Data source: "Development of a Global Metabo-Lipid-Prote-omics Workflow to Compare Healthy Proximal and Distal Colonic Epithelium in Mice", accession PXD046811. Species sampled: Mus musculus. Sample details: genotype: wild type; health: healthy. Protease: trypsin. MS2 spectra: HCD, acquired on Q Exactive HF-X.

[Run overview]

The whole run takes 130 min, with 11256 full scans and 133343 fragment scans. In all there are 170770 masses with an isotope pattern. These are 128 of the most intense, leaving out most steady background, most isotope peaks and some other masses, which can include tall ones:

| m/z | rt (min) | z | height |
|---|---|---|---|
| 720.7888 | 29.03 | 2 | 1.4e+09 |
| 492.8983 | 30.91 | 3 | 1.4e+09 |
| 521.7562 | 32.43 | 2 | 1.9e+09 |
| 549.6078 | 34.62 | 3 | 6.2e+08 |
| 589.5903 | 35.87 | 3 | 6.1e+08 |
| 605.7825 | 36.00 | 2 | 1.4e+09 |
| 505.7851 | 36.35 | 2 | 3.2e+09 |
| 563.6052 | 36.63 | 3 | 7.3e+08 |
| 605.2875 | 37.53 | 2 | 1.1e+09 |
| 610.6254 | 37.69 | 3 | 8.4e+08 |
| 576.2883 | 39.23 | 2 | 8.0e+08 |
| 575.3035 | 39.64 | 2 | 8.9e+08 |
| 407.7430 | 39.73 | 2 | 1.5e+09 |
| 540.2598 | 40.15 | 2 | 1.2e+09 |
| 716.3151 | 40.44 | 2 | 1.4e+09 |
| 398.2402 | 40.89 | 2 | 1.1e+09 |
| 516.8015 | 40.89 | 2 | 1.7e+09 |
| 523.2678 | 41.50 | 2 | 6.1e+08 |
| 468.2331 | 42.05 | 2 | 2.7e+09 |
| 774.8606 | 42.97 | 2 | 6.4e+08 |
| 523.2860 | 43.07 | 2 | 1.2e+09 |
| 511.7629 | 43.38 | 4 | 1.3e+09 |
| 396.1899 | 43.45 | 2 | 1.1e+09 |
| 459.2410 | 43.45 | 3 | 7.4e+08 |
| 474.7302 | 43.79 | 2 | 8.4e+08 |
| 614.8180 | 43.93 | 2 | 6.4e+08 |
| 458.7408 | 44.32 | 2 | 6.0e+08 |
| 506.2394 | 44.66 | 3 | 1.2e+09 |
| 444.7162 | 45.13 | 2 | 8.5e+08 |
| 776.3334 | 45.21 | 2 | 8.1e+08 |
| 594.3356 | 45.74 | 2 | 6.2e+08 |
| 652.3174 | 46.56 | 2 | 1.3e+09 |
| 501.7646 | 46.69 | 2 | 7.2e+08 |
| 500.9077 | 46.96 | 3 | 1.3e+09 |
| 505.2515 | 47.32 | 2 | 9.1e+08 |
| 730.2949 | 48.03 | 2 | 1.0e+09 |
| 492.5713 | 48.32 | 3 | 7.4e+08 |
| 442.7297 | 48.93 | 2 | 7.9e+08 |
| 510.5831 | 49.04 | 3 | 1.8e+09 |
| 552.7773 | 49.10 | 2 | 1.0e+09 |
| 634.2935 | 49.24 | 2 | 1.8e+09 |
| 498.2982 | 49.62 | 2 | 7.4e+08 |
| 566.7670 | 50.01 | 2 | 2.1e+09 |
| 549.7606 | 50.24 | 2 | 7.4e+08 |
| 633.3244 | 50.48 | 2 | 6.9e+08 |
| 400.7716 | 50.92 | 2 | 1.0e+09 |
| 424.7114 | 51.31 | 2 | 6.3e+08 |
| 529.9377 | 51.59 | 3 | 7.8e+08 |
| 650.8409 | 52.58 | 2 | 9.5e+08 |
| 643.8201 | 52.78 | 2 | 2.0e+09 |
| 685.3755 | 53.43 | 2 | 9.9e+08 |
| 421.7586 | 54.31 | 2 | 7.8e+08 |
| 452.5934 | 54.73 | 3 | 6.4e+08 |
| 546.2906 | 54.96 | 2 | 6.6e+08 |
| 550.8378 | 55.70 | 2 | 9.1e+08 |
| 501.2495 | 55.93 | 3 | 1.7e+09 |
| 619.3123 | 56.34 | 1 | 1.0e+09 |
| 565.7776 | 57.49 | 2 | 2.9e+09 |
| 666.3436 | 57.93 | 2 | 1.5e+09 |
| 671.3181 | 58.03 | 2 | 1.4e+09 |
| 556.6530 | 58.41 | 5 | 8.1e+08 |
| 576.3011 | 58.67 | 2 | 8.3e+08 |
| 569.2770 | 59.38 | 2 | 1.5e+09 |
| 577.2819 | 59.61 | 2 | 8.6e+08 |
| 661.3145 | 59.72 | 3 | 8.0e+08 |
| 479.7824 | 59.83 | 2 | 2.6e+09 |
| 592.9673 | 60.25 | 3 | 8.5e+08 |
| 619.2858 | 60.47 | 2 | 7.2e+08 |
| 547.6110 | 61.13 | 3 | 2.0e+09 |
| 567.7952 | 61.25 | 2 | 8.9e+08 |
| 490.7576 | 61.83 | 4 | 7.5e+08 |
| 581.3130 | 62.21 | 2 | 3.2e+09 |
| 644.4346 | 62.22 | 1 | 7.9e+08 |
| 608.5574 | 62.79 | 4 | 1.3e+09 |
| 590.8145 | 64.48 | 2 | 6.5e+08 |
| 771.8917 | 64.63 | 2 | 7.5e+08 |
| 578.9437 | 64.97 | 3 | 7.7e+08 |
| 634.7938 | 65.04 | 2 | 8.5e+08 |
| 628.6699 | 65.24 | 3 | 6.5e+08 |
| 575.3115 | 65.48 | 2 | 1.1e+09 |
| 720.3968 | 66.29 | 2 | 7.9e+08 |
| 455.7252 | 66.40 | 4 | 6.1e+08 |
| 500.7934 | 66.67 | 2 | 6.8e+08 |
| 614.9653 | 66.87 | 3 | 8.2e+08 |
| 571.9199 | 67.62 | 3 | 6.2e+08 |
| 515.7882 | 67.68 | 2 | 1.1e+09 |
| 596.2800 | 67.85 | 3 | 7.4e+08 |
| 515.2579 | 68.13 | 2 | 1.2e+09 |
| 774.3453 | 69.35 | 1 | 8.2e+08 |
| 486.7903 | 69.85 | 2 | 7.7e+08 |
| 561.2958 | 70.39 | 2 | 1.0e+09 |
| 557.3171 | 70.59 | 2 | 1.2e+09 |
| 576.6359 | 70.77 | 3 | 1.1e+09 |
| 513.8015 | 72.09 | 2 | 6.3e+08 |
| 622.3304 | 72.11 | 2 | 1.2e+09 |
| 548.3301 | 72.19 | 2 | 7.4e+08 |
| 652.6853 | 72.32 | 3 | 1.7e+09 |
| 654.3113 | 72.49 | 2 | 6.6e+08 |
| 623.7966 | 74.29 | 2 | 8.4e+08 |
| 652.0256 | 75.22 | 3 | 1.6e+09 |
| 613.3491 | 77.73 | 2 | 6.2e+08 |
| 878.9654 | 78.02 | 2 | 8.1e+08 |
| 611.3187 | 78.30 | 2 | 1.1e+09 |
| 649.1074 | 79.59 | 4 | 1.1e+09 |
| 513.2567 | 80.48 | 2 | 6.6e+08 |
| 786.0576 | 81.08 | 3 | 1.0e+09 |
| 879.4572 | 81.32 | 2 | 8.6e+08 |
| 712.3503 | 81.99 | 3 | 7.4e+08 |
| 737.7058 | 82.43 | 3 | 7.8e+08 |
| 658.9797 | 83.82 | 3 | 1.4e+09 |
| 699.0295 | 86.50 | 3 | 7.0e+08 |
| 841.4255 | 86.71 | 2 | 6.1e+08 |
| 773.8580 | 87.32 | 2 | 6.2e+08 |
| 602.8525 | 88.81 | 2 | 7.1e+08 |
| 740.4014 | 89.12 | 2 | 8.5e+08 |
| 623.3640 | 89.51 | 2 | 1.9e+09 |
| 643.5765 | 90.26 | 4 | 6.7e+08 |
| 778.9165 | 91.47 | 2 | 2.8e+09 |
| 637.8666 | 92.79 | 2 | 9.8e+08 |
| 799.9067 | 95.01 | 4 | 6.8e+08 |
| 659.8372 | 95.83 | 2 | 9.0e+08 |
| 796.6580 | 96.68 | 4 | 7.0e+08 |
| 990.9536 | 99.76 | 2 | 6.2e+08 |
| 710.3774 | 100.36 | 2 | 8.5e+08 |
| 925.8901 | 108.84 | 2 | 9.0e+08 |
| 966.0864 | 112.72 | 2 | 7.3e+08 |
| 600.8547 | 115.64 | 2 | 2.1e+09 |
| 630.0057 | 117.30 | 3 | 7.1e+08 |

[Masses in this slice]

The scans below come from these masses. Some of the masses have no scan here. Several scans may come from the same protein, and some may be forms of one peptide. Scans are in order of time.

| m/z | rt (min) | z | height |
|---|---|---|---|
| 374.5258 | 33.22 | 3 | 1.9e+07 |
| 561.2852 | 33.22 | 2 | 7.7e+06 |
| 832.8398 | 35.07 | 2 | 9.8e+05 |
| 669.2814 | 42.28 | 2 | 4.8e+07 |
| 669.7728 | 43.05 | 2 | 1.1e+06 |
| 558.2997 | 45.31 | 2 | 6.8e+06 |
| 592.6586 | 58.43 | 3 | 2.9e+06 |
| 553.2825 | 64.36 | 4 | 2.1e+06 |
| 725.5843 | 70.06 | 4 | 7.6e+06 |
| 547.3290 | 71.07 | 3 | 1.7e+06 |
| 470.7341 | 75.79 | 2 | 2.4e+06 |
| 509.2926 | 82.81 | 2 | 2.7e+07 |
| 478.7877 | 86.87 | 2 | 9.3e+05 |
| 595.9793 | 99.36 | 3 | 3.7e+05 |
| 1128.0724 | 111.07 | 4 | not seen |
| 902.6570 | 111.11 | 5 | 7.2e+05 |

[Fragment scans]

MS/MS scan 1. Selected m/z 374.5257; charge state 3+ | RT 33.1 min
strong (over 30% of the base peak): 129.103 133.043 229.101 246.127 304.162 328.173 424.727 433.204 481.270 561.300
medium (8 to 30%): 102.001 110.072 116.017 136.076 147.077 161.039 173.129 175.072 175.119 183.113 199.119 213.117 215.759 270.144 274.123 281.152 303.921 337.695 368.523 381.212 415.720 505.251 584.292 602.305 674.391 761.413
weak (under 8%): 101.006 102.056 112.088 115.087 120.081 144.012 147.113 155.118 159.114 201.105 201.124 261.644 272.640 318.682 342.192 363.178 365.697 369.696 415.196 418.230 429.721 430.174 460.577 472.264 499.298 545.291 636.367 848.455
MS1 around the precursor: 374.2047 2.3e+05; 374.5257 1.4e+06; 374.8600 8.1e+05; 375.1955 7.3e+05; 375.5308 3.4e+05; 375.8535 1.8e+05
Fragment ions:
Imm-E	102.056
Imm-R-NH3	112.088
a(1)	133.043
internal SS-CO	147.077
internal LS-CO	173.129
internal SS	175.072
y(1)	175.119
internal LS-H2O	183.113
internal LS	201.124
a(2)	246.127
y(4)-NH3++	272.640
b(2)	274.123
y(4)++	281.152
y(2)	304.162
y(5)++	337.695
p-H2O+++	368.523
y(6)++	381.212
y(3)-H2O	415.196
y(7)-H2O++	415.720
y(7)++	424.727
b(4)-H2O	430.174
y(3)	433.204
y(8)-H2O++	472.264
y(8)++	481.270
y(4)	561.300
y(5)	674.391
y(6)	761.413
y(7)	848.455
First choice: C(+57.02)LSSLKEER
Confidence: high
Source protein: 6-phosphogluconate dehydrogenase, decarboxylating (Pgd, Q9DCD0)

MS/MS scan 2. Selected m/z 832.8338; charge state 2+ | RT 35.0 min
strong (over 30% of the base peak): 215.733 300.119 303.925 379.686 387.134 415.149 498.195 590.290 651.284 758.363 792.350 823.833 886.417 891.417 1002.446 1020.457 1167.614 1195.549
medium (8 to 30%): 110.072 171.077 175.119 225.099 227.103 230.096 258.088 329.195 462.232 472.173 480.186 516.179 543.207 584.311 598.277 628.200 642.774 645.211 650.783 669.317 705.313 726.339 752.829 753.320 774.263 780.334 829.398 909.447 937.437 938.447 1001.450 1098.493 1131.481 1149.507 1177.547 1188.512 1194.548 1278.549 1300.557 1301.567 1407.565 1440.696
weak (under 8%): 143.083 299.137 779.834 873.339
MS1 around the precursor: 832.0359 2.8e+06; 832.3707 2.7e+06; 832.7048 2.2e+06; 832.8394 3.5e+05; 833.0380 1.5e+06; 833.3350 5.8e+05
Fragment ions:
y(1)	175.119
a(2)	230.096
b(2)	258.088
b(3)	387.134
y(4)	462.232
b(4)	516.179
y(5)	590.290
b(5)	645.211
y(6)	705.313
y(13)++	752.829
b(6)	774.263
y(7)	792.350
p-H2O++	823.833
b(7)	873.339
y(8)	891.417
y(9)-H2O	1002.446
y(9)	1020.457
y(10)-H2O	1131.481
y(10)	1149.507
y(11)	1278.549
First choice: C(+57.02)PEEEEVSDQGTER
Confidence: fairly high
Source protein: EF-hand calcium-binding domain-containing protein 4B (Cracr2a, Q3UP38)

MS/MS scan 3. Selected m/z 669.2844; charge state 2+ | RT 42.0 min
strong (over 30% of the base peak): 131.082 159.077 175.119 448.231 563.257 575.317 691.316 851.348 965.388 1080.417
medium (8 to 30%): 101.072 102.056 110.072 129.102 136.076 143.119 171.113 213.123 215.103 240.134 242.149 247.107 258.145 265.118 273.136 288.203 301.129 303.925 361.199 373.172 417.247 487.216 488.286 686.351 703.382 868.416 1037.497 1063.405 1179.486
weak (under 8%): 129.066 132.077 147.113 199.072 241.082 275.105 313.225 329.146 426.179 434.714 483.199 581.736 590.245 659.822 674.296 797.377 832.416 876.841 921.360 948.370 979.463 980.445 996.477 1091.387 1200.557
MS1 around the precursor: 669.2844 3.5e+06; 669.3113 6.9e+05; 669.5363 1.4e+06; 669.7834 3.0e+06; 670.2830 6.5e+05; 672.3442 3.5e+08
Fragment ions:
Imm-Q	101.072
a(2)	131.082
internal AV-CO	143.119
b(2)	159.077
internal AV	171.113
y(1)	175.119
internal VD	215.103
b(3)-H2O	240.134
b(3)	258.145
internal VDN	329.146
y(2)	361.199
b(4)	373.172
y(6)++	426.179
y(3)	448.231
y(7)++	483.199
b(5)	487.216
y(4)	563.257
y(9)-NH3++	581.736
y(9)++	590.245
y(5)-NH3	674.296
y(5)	691.316
y(6)	851.348
y(7)-NH3	948.370
y(7)	965.388
y(8)	1080.417
y(9)	1179.486
First choice: SAVDNC(+57.02)QDSWR
Confidence: high
Source protein: 6-phosphogluconate dehydrogenase, decarboxylating (Pgd, Q9DCD0)

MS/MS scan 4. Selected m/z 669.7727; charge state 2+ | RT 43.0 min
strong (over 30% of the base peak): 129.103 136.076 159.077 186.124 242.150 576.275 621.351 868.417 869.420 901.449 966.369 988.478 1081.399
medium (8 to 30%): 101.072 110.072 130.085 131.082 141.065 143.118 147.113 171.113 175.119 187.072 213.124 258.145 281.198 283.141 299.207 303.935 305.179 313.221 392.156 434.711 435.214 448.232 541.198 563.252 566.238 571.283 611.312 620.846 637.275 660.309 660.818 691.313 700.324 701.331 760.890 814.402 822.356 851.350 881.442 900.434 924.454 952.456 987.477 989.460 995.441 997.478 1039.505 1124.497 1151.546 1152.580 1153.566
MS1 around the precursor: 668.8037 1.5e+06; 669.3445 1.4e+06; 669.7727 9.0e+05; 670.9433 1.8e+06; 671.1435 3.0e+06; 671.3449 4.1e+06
Compared with scan 3, this peptide measures about 0.98 Da heavier. Shared peaks include that scan's b(2), b(3), y(1), y(3), y(4), y(5) and y(6). Shifted by that mass: scan 3's y(7) to 966.369, y(8) to 1081.399.
Fragment ions:
Imm-Q	101.072
a(2)	131.082
b(2)-H2O	141.065
b(2)	159.077
y(1)	175.119
b(3)	258.145
y(3)	448.232
y(8)++	541.198
y(4)	563.252
y(5)	691.313
y(6)	851.350
y(7)	966.369
y(8)	1081.399
First choice: SAVDN(+0.98)C(+57.02)QDSWR
Confidence: high
Source protein: 6-phosphogluconate dehydrogenase, decarboxylating (Pgd, Q9DCD0)

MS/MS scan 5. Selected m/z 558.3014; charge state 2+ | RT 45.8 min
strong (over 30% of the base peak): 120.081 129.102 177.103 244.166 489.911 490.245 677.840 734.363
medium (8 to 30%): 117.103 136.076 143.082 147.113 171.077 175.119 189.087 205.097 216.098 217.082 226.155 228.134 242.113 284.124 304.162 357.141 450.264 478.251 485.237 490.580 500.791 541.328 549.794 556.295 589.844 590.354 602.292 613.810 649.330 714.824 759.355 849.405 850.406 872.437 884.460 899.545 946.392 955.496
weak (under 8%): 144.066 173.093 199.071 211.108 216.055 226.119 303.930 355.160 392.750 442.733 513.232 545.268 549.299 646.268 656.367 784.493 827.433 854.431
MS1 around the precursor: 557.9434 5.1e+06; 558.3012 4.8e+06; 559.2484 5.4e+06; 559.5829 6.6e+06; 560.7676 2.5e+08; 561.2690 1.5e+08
Fragment ions:
y(1)-H2O	129.102
y(1)	147.113
a(2)	189.087
b(2)-H2O	199.071
b(2)	217.082
y(2)-H2O	226.155
y(2)	244.166
y(7)++	392.750
y(8)++	450.264
y(9)++	500.791
p-H2O++	549.299
b(6)	646.268
b(7)	759.355
y(7)	784.493
b(8)-H2O	854.431
b(8)	872.437
First choice: DTDGKELLPK
Confidence: high
Source protein: 6-phosphogluconate dehydrogenase, decarboxylating (Pgd, Q9DCD0)

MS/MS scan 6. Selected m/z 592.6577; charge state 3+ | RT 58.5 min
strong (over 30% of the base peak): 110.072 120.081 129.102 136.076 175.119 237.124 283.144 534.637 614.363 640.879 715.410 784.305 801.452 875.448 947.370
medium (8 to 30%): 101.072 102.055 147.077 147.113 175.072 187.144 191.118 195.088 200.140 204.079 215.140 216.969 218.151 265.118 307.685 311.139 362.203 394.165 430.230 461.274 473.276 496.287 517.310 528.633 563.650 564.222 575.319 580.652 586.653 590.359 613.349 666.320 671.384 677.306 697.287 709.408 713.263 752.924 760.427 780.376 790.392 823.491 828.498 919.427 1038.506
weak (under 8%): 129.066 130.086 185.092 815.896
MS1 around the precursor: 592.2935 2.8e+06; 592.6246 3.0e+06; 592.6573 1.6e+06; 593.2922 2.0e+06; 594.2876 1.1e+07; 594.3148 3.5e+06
Fragment ions:
Imm-H	110.072
a(2)	147.077
b(2)	175.072
y(1)	175.119
y(14)+++	534.637
y(15)+++	563.650
p-H2O+++	586.653
y(10)++	590.359
y(5)	613.349
y(11)++	640.879
y(12)++	709.408
y(13)++	752.924
y(14)++	801.452
y(7)	823.491
First choice: SSPSHTISRPIPMPIR
Confidence: high
Source protein: Dystrobrevin alpha (Dtna, Q9D2N4)
Further peaks fit a co-eluting peptide: GHTAC(+57.02)ADAYLTPTIQR/3 at m/z 592.29, with b(2) 195.088, y(4) 517.310, y(5) 614.363, b(7) 713.263, y(6) 715.410, b(8) 784.305, y(7) 828.498, b(9) 947.370

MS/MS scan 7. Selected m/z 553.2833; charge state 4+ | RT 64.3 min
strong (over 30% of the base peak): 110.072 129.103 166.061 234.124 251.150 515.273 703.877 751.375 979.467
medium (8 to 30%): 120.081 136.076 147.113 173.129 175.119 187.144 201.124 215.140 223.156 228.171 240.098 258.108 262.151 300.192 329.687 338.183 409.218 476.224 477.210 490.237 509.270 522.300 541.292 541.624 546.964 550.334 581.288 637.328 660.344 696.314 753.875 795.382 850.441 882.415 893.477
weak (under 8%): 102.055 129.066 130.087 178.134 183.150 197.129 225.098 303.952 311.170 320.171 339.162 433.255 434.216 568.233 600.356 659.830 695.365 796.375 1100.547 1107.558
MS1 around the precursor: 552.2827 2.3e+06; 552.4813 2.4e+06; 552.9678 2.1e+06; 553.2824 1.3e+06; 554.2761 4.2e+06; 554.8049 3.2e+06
Fragment ions:
Imm-H	110.072
y(1)-H2O	129.103
y(1)-NH3	130.087
Imm-Y	136.076
y(1)	147.113
b(3)-H2O	339.162
b(4)-H2O	476.224
b(4)-NH3	477.210
b(12)-NH3++	659.830
y(13)++	753.875
y(15)-NH3++	850.441
y(9)	1100.547
First choice: QLDHPLPTAHPQVTYAYMK
Confidence: low
Source protein: Serine/threonine-protein kinase mTOR (Mtor, Q9JLN9), if the peptide is right
Further peaks fit a co-eluting peptide: LHSLVKPSVDFVC(+57.02)R/3 at m/z 552.97, with y(1) 175.119, b(2) 251.150, b(3) 338.183, y(3) 434.216, b(5) 550.334, y(4) 581.288, y(5) 696.314, y(6) 795.382, y(7) 882.415, y(8) 979.467, y(9) 1107.558

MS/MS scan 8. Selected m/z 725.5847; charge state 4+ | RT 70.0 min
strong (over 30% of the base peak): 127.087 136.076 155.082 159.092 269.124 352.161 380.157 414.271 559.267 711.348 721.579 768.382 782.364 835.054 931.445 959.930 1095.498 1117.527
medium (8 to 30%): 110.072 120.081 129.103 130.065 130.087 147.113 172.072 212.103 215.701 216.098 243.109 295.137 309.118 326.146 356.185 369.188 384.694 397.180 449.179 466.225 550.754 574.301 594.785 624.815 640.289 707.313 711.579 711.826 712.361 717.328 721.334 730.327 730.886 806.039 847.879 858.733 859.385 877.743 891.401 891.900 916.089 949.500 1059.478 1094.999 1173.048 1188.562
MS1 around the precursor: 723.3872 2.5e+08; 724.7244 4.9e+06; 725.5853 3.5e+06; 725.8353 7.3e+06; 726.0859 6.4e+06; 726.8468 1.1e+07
Fragment ions:
Imm-H	110.072
Imm-F	120.081
a(2)	127.087
y(1)-H2O	129.103
y(1)-NH3	130.087
Imm-Y	136.076
y(1)	147.113
b(2)	155.082
Imm-W	159.092
internal NG	172.072
internal PN	212.103
internal SQ	216.098
internal NGA	243.109
b(3)	269.124
b(4)-NH3	309.118
b(4)	326.146
y(6)++	356.185
a(5)	369.188
b(5)-NH3	380.157
y(7)++	384.694
b(5)	397.180
y(4)	414.271
y(8)++	466.225
y(9)-NH3++	550.754
y(9)++	559.267
y(5)	574.301
y(10)++	594.785
y(16)+++	640.289
b(9)	711.348
p-NH3++++	721.334
p-NH3++++ 13C	721.579
y(19)+++	730.327
y(7)	768.382
y(22)+++	806.039
y(23)+++	835.054
y(14)++	847.879
y(24)+++	858.733
y(25)+++	877.743
y(15)++	891.401
b(19)++	891.900
y(8)	931.445
y(16)++	959.930
y(18)++	1059.478
b(22)++	1094.999
b(22)++ 13C	1095.498
y(9)	1117.527
y(21)++	1173.048
y(10)	1188.562
First choice: GPNGASAGVAAQHSQC(+57.02)FAAWYGHC(+57.02)PGLK
Confidence: high
Source protein: Pyruvate dehydrogenase E1 component subunit beta, mitochondrial (Pdhb, Q9D051)

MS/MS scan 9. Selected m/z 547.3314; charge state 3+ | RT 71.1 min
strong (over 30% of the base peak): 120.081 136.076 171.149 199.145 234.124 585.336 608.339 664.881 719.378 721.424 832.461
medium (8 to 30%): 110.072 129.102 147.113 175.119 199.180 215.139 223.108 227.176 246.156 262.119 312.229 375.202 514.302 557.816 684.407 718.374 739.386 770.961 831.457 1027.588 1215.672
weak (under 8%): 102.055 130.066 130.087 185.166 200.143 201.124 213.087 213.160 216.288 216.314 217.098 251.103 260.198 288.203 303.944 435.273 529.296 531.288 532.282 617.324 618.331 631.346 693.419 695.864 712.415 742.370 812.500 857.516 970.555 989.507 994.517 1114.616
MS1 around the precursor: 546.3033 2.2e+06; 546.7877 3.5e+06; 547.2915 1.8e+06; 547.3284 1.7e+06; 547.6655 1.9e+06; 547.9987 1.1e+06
Fragment ions:
Imm-E	102.055
a(2)	171.149
y(1)	175.119
internal VL-CO	185.166
b(2)	199.145
internal LI-CO	199.180
internal VL	213.160
internal IT	215.139
internal LI	227.176
y(2)	246.156
b(3)	312.229
y(3)	375.202
y(10)++	514.302
y(11)++	557.816
y(5)	585.336
y(12)++	608.339
y(13)++	664.881
y(6)	684.407
y(14)-H2O++	712.415
y(14)++	721.424
y(15)++	770.961
y(7)	812.500
y(10)	1027.588
y(11)	1114.616
y(12)	1215.672
First choice: VVLITSGGTKVPLEAR
Confidence: high
Source protein: Phosphopantothenate--cysteine ligase (Ppcs, Q8VDG5)

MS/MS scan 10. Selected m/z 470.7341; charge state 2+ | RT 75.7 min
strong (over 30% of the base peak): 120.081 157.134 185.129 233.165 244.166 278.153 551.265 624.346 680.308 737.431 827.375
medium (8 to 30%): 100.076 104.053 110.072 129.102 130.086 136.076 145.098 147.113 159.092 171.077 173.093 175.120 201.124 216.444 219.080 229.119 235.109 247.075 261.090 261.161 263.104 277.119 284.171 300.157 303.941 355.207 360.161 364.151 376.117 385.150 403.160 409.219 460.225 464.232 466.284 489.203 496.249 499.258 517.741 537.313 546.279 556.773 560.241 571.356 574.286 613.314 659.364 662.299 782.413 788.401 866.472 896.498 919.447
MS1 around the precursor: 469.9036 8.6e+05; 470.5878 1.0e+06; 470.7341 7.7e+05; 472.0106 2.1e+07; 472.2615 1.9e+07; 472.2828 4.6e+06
Fragment ions:
Imm-M	104.053
Imm-F	120.081
y(1)-H2O	129.102
y(1)-NH3	130.086
y(1)	147.113
Imm-W	159.092
a(2)	233.165
b(2)	261.161
y(2)	278.153
internal FES	364.151
internal ESW-H2O	385.150
internal ESW	403.160
y(3)	464.232
y(4)	551.265
y(5)-H2O	662.299
y(5)	680.308
y(6)	827.375
First choice: IFESWMK
Confidence: high
Source protein: H-2 class II histocompatibility antigen gamma chain (Cd74, P04441)
Further peaks fit a co-eluting peptide: LALDMEISAYRK/3 at m/z 470.59, with b(2) 185.129, y(4) 537.313, y(5) 624.346, y(6) 737.431, y(7) 866.472

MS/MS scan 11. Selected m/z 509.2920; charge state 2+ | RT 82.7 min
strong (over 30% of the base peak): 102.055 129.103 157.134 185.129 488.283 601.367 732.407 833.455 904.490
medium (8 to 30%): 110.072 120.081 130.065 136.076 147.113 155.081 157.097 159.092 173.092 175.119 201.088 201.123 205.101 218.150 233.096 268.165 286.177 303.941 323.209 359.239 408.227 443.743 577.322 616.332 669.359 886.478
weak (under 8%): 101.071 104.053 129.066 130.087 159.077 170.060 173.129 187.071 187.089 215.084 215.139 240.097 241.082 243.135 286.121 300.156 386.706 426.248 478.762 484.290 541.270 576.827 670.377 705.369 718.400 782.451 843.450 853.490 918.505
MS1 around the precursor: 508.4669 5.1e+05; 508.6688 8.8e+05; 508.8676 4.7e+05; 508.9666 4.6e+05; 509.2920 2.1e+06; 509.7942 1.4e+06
Fragment ions:
Imm-E	102.055
Imm-M	104.053
internal AT-H2O	155.081
a(2)	157.134
internal AT	173.092
y(1)	175.119
b(2)	185.129
internal EA	201.088
internal TM-CO	205.101
internal TM-H2O	215.084
internal LE-CO	215.139
internal TM	233.096
internal LE	243.135
b(3)-H2O	268.165
b(3)	286.177
y(3)	359.239
y(7)-H2O++	408.227
y(8)-H2O++	443.743
y(4)	488.283
y(5)	601.367
y(6)	732.407
y(7)	833.455
y(8)-H2O	886.478
y(8)	904.490
First choice: LATMLEALR
Confidence: high
Source protein: Caveolae-associated protein 3 (Cavin3, Q91VJ2)

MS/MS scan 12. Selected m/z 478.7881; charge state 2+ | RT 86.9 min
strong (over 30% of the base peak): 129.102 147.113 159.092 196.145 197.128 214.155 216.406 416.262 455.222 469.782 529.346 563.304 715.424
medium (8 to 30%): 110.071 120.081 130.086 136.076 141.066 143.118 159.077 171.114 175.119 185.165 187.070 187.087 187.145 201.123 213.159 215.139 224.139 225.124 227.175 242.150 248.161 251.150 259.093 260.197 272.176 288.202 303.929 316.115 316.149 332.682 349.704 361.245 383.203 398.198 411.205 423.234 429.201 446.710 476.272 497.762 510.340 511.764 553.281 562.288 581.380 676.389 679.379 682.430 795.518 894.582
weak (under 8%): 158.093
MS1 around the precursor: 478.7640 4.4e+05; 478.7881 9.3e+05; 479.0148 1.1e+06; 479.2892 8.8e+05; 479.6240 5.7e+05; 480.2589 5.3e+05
Fragment ions:
y(1)-NH3	158.093
Imm-W	159.092
y(1)	175.119
a(2)	214.155
b(2)-H2O	224.139
b(2)-NH3	225.124
b(2)	242.150
y(2)	288.202
y(5)-NH3++	349.704
b(3)-NH3	411.205
y(3)	416.262
p-H2O++	469.782
y(4)	529.346
y(5)	715.424
First choice: QLWLQLR
Confidence: high
Source protein: EF-hand calcium-binding domain-containing protein 4B (Cracr2a, Q3UP38)
Further peaks fit a co-eluting peptide: IGEEIVITAHILK/3 at m/z 479.29, with y(1) 147.113, b(2) 171.114, y(2) 260.197, b(4) 429.201, y(4) 510.340, y(5) 581.380, y(8) 894.582

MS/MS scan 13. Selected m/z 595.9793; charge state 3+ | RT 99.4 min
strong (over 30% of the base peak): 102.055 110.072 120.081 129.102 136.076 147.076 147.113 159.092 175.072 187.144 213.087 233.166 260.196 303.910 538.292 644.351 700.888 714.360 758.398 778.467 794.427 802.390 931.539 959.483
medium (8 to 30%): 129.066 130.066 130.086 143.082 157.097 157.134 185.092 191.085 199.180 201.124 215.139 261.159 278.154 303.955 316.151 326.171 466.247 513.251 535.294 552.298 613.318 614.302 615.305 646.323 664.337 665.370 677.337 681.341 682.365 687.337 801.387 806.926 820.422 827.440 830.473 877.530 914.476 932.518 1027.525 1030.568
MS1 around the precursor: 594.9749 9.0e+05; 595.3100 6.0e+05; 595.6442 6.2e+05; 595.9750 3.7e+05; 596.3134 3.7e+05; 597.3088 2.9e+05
Fragment ions:
Imm-E	102.055
y(1)-H2O	129.102
y(1)-NH3	130.086
y(1)	147.113
a(2)	187.144
b(2)	215.139
y(2)	278.154
y(5)	535.294
y(6)	646.323
b(6)	714.360
b(15)++	820.422
b(7)	827.440
y(9)	959.483
b(9)	1027.525
First choice: TIRPMDIEAIE(-18.01)ASVMK
Confidence: medium
Runners-up: TIRPMDIE(-18.01)AIEASVMK - very low; TIRPMDIEAIEAS(-18.01)VMK - very low
Source protein: Pyruvate dehydrogenase E1 component subunit beta, mitochondrial (Pdhb, Q9D051), if the peptide is right

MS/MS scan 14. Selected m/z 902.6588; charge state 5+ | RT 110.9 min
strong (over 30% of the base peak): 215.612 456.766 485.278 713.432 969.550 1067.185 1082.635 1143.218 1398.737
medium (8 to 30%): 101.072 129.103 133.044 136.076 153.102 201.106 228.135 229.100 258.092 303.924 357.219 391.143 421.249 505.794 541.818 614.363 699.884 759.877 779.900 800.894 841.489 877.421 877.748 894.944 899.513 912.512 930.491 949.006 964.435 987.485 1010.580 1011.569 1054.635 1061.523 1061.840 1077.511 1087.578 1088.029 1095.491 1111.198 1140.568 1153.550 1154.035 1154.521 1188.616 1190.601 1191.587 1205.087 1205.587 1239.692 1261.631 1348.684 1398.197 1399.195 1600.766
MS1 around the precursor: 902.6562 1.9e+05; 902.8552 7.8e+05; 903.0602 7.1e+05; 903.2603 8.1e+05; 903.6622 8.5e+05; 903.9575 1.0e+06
Fragment ions:
Imm-Q	101.072
Imm-C(cam)	133.044
Imm-Y	136.076
internal PM-CO	201.106
internal VQ	228.135
internal PM	229.100
internal PC(+57.02)	258.092
b(7)++	357.219
b(8)++	421.249
b(9)++	456.766
b(10)++	485.278
y(9)++	505.794
b(11)++	541.818
b(6)	614.363
b(7)	713.432
b(8)	841.489
b(9)	912.512
y(16)++	949.006
b(10)	969.550
y(9)	1010.580
a(11)	1054.635
y(27)+++	1067.185
b(11)	1082.635
y(18)++	1088.029
y(29)+++	1143.218
y(20)++	1205.087
y(20)++ 13C	1205.587
y(21)++	1261.631
y(24)++	1398.197
First choice: RVISTGVQAGIPMPC(+57.02)FTTALSFYDGYRHEMLPANLIQAQR
Confidence: fairly high
Source protein: 6-phosphogluconate dehydrogenase, decarboxylating (Pgd, Q9DCD0)

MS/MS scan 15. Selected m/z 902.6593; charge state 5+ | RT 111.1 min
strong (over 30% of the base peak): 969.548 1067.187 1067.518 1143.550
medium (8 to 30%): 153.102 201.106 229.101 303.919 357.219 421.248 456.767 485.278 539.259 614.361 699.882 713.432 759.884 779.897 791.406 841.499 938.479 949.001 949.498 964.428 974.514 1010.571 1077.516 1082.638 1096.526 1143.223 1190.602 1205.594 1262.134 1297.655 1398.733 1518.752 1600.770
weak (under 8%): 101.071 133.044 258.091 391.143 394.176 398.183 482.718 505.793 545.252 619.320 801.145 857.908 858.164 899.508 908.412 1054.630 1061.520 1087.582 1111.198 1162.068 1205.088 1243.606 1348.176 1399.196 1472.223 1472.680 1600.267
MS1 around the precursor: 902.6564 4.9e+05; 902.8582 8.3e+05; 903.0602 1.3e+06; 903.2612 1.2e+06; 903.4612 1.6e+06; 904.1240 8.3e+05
The same precursor as scan 14 and at about the same time. Recurring here: scan 14's b(10)++, b(11), y(9), y(9)++, y(16)++, y(20)++, y(27)+++ and y(29)+++.
Fragment ions:
Imm-Q	101.071
Imm-C(cam)	133.044
b(7)++	357.219
b(8)++	421.248
b(9)++	456.767
b(10)++	485.278
y(9)++	505.793
b(6)	614.361
b(7)	713.432
b(8)	841.499
y(16)++	949.001
y(16)++ 13C	949.498
b(10)	969.548
y(9)	1010.571
y(27)+++	1067.187
y(27)+++ 13C	1067.518
b(11)	1082.638
y(29)+++	1143.223
y(29)+++ 13C	1143.550
y(20)++	1205.088
y(20)++ 13C	1205.594
y(27)++	1600.267
y(27)++ 13C	1600.770
First choice: RVISTGVQAGIPMPC(+57.02)FTTALSFYDGYRHEMLPANLIQAQR
Confidence: fairly high
Source protein: 6-phosphogluconate dehydrogenase, decarboxylating (Pgd, Q9DCD0)

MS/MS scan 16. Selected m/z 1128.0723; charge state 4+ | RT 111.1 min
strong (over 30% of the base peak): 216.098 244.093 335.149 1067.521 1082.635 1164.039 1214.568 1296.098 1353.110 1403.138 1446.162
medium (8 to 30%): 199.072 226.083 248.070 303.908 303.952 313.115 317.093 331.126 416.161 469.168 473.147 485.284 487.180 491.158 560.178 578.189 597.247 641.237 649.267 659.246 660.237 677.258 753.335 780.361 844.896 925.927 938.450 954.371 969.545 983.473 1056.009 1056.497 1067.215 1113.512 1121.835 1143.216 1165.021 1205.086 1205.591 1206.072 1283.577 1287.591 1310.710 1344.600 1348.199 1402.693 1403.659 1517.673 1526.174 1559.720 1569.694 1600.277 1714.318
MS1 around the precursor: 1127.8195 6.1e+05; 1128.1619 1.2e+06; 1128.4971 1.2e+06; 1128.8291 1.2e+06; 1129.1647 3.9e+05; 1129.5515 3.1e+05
The same neutral mass as scan 15, at another charge and at about the same time. Shared peaks include that scan's b(10), b(10)++, b(11), y(20)++, y(27)++ and y(29)+++.
Fragment ions:
b(10)++	485.284
b(10)	969.545
b(11)	1082.635
y(29)+++	1143.216
y(20)++	1205.086
y(20)++ 13C	1205.591
b(13)	1310.710
y(27)++	1600.277
y(29)++	1714.318
First choice: RVISTGVQAGIPMPC(+57.02)FTTALSFYDGYRHEMLPANLIQAQR
Confidence: low
Source protein: 6-phosphogluconate dehydrogenase, decarboxylating (Pgd, Q9DCD0), if the peptide is right
Further peaks fit a co-eluting peptide: NESC(+57.02)SVNYTTDFIYQLYSEEGKGVFDC(+57.02)R/3 at m/z 1127.83, with b(2) 244.093, b(3) 331.126, y(2) 335.149, b(4) 491.158, b(5) 578.189, y(4) 597.247, b(6) 677.258, y(6) 753.335, y(8) 938.450, y(13) 1559.720

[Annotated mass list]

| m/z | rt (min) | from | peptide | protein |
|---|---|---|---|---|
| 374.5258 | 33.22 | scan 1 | C(+57.02)LSSLKEER | Pgd |
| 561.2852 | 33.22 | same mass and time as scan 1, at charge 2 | C(+57.02)LSSLKEER | Pgd |
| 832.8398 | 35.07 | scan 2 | C(+57.02)PEEEEVSDQGTER | Cracr2a |
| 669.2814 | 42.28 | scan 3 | SAVDNC(+57.02)QDSWR | Pgd |
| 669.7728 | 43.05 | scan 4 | SAVDN(+0.98)C(+57.02)QDSWR | Pgd |
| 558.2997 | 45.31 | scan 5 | DTDGKELLPK | Pgd |
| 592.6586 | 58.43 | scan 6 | SSPSHTISRPIPMPIR | Dtna |
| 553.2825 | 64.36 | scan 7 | QLDHPLPTAHPQVTYAYMK (uncertain) | Mtor, if the peptide is right |
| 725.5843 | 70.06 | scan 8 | GPNGASAGVAAQHSQC(+57.02)FAAWYGHC(+57.02)PGLK | Pdhb |
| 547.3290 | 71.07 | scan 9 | VVLITSGGTKVPLEAR | Ppcs |
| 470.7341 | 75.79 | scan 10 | IFESWMK | Cd74 |
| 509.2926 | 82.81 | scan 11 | LATMLEALR | Cavin3 |
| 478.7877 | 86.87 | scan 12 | QLWLQLR | Cracr2a |
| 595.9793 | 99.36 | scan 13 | TIRPMDIEAIE(-18.01)ASVMK (uncertain) | Pdhb, if the peptide is right |
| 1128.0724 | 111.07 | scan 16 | RVISTGVQAGIPMPC(+57.02)FTTALSFYDGYRHEMLPANLIQAQR (uncertain) | Pgd, if the peptide is right |
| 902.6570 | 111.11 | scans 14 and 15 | RVISTGVQAGIPMPC(+57.02)FTTALSFYDGYRHEMLPANLIQAQR | Pgd |

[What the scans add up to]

- Scans 1, 3, 4, 5, 14 and 15: 4 peptides of 6-phosphogluconate dehydrogenase, decarboxylating (Pgd, Q9DCD0). These scans cover residues 244-253, 289-297 and 397-447 of its 483 residues. Scan 16 may belong here too.
- Scans 2 and 12: 2 peptides of EF-hand calcium-binding domain-containing protein 4B (Cracr2a, Q3UP38). These scans cover residues 175-181 and 489-502 of its 726 residues.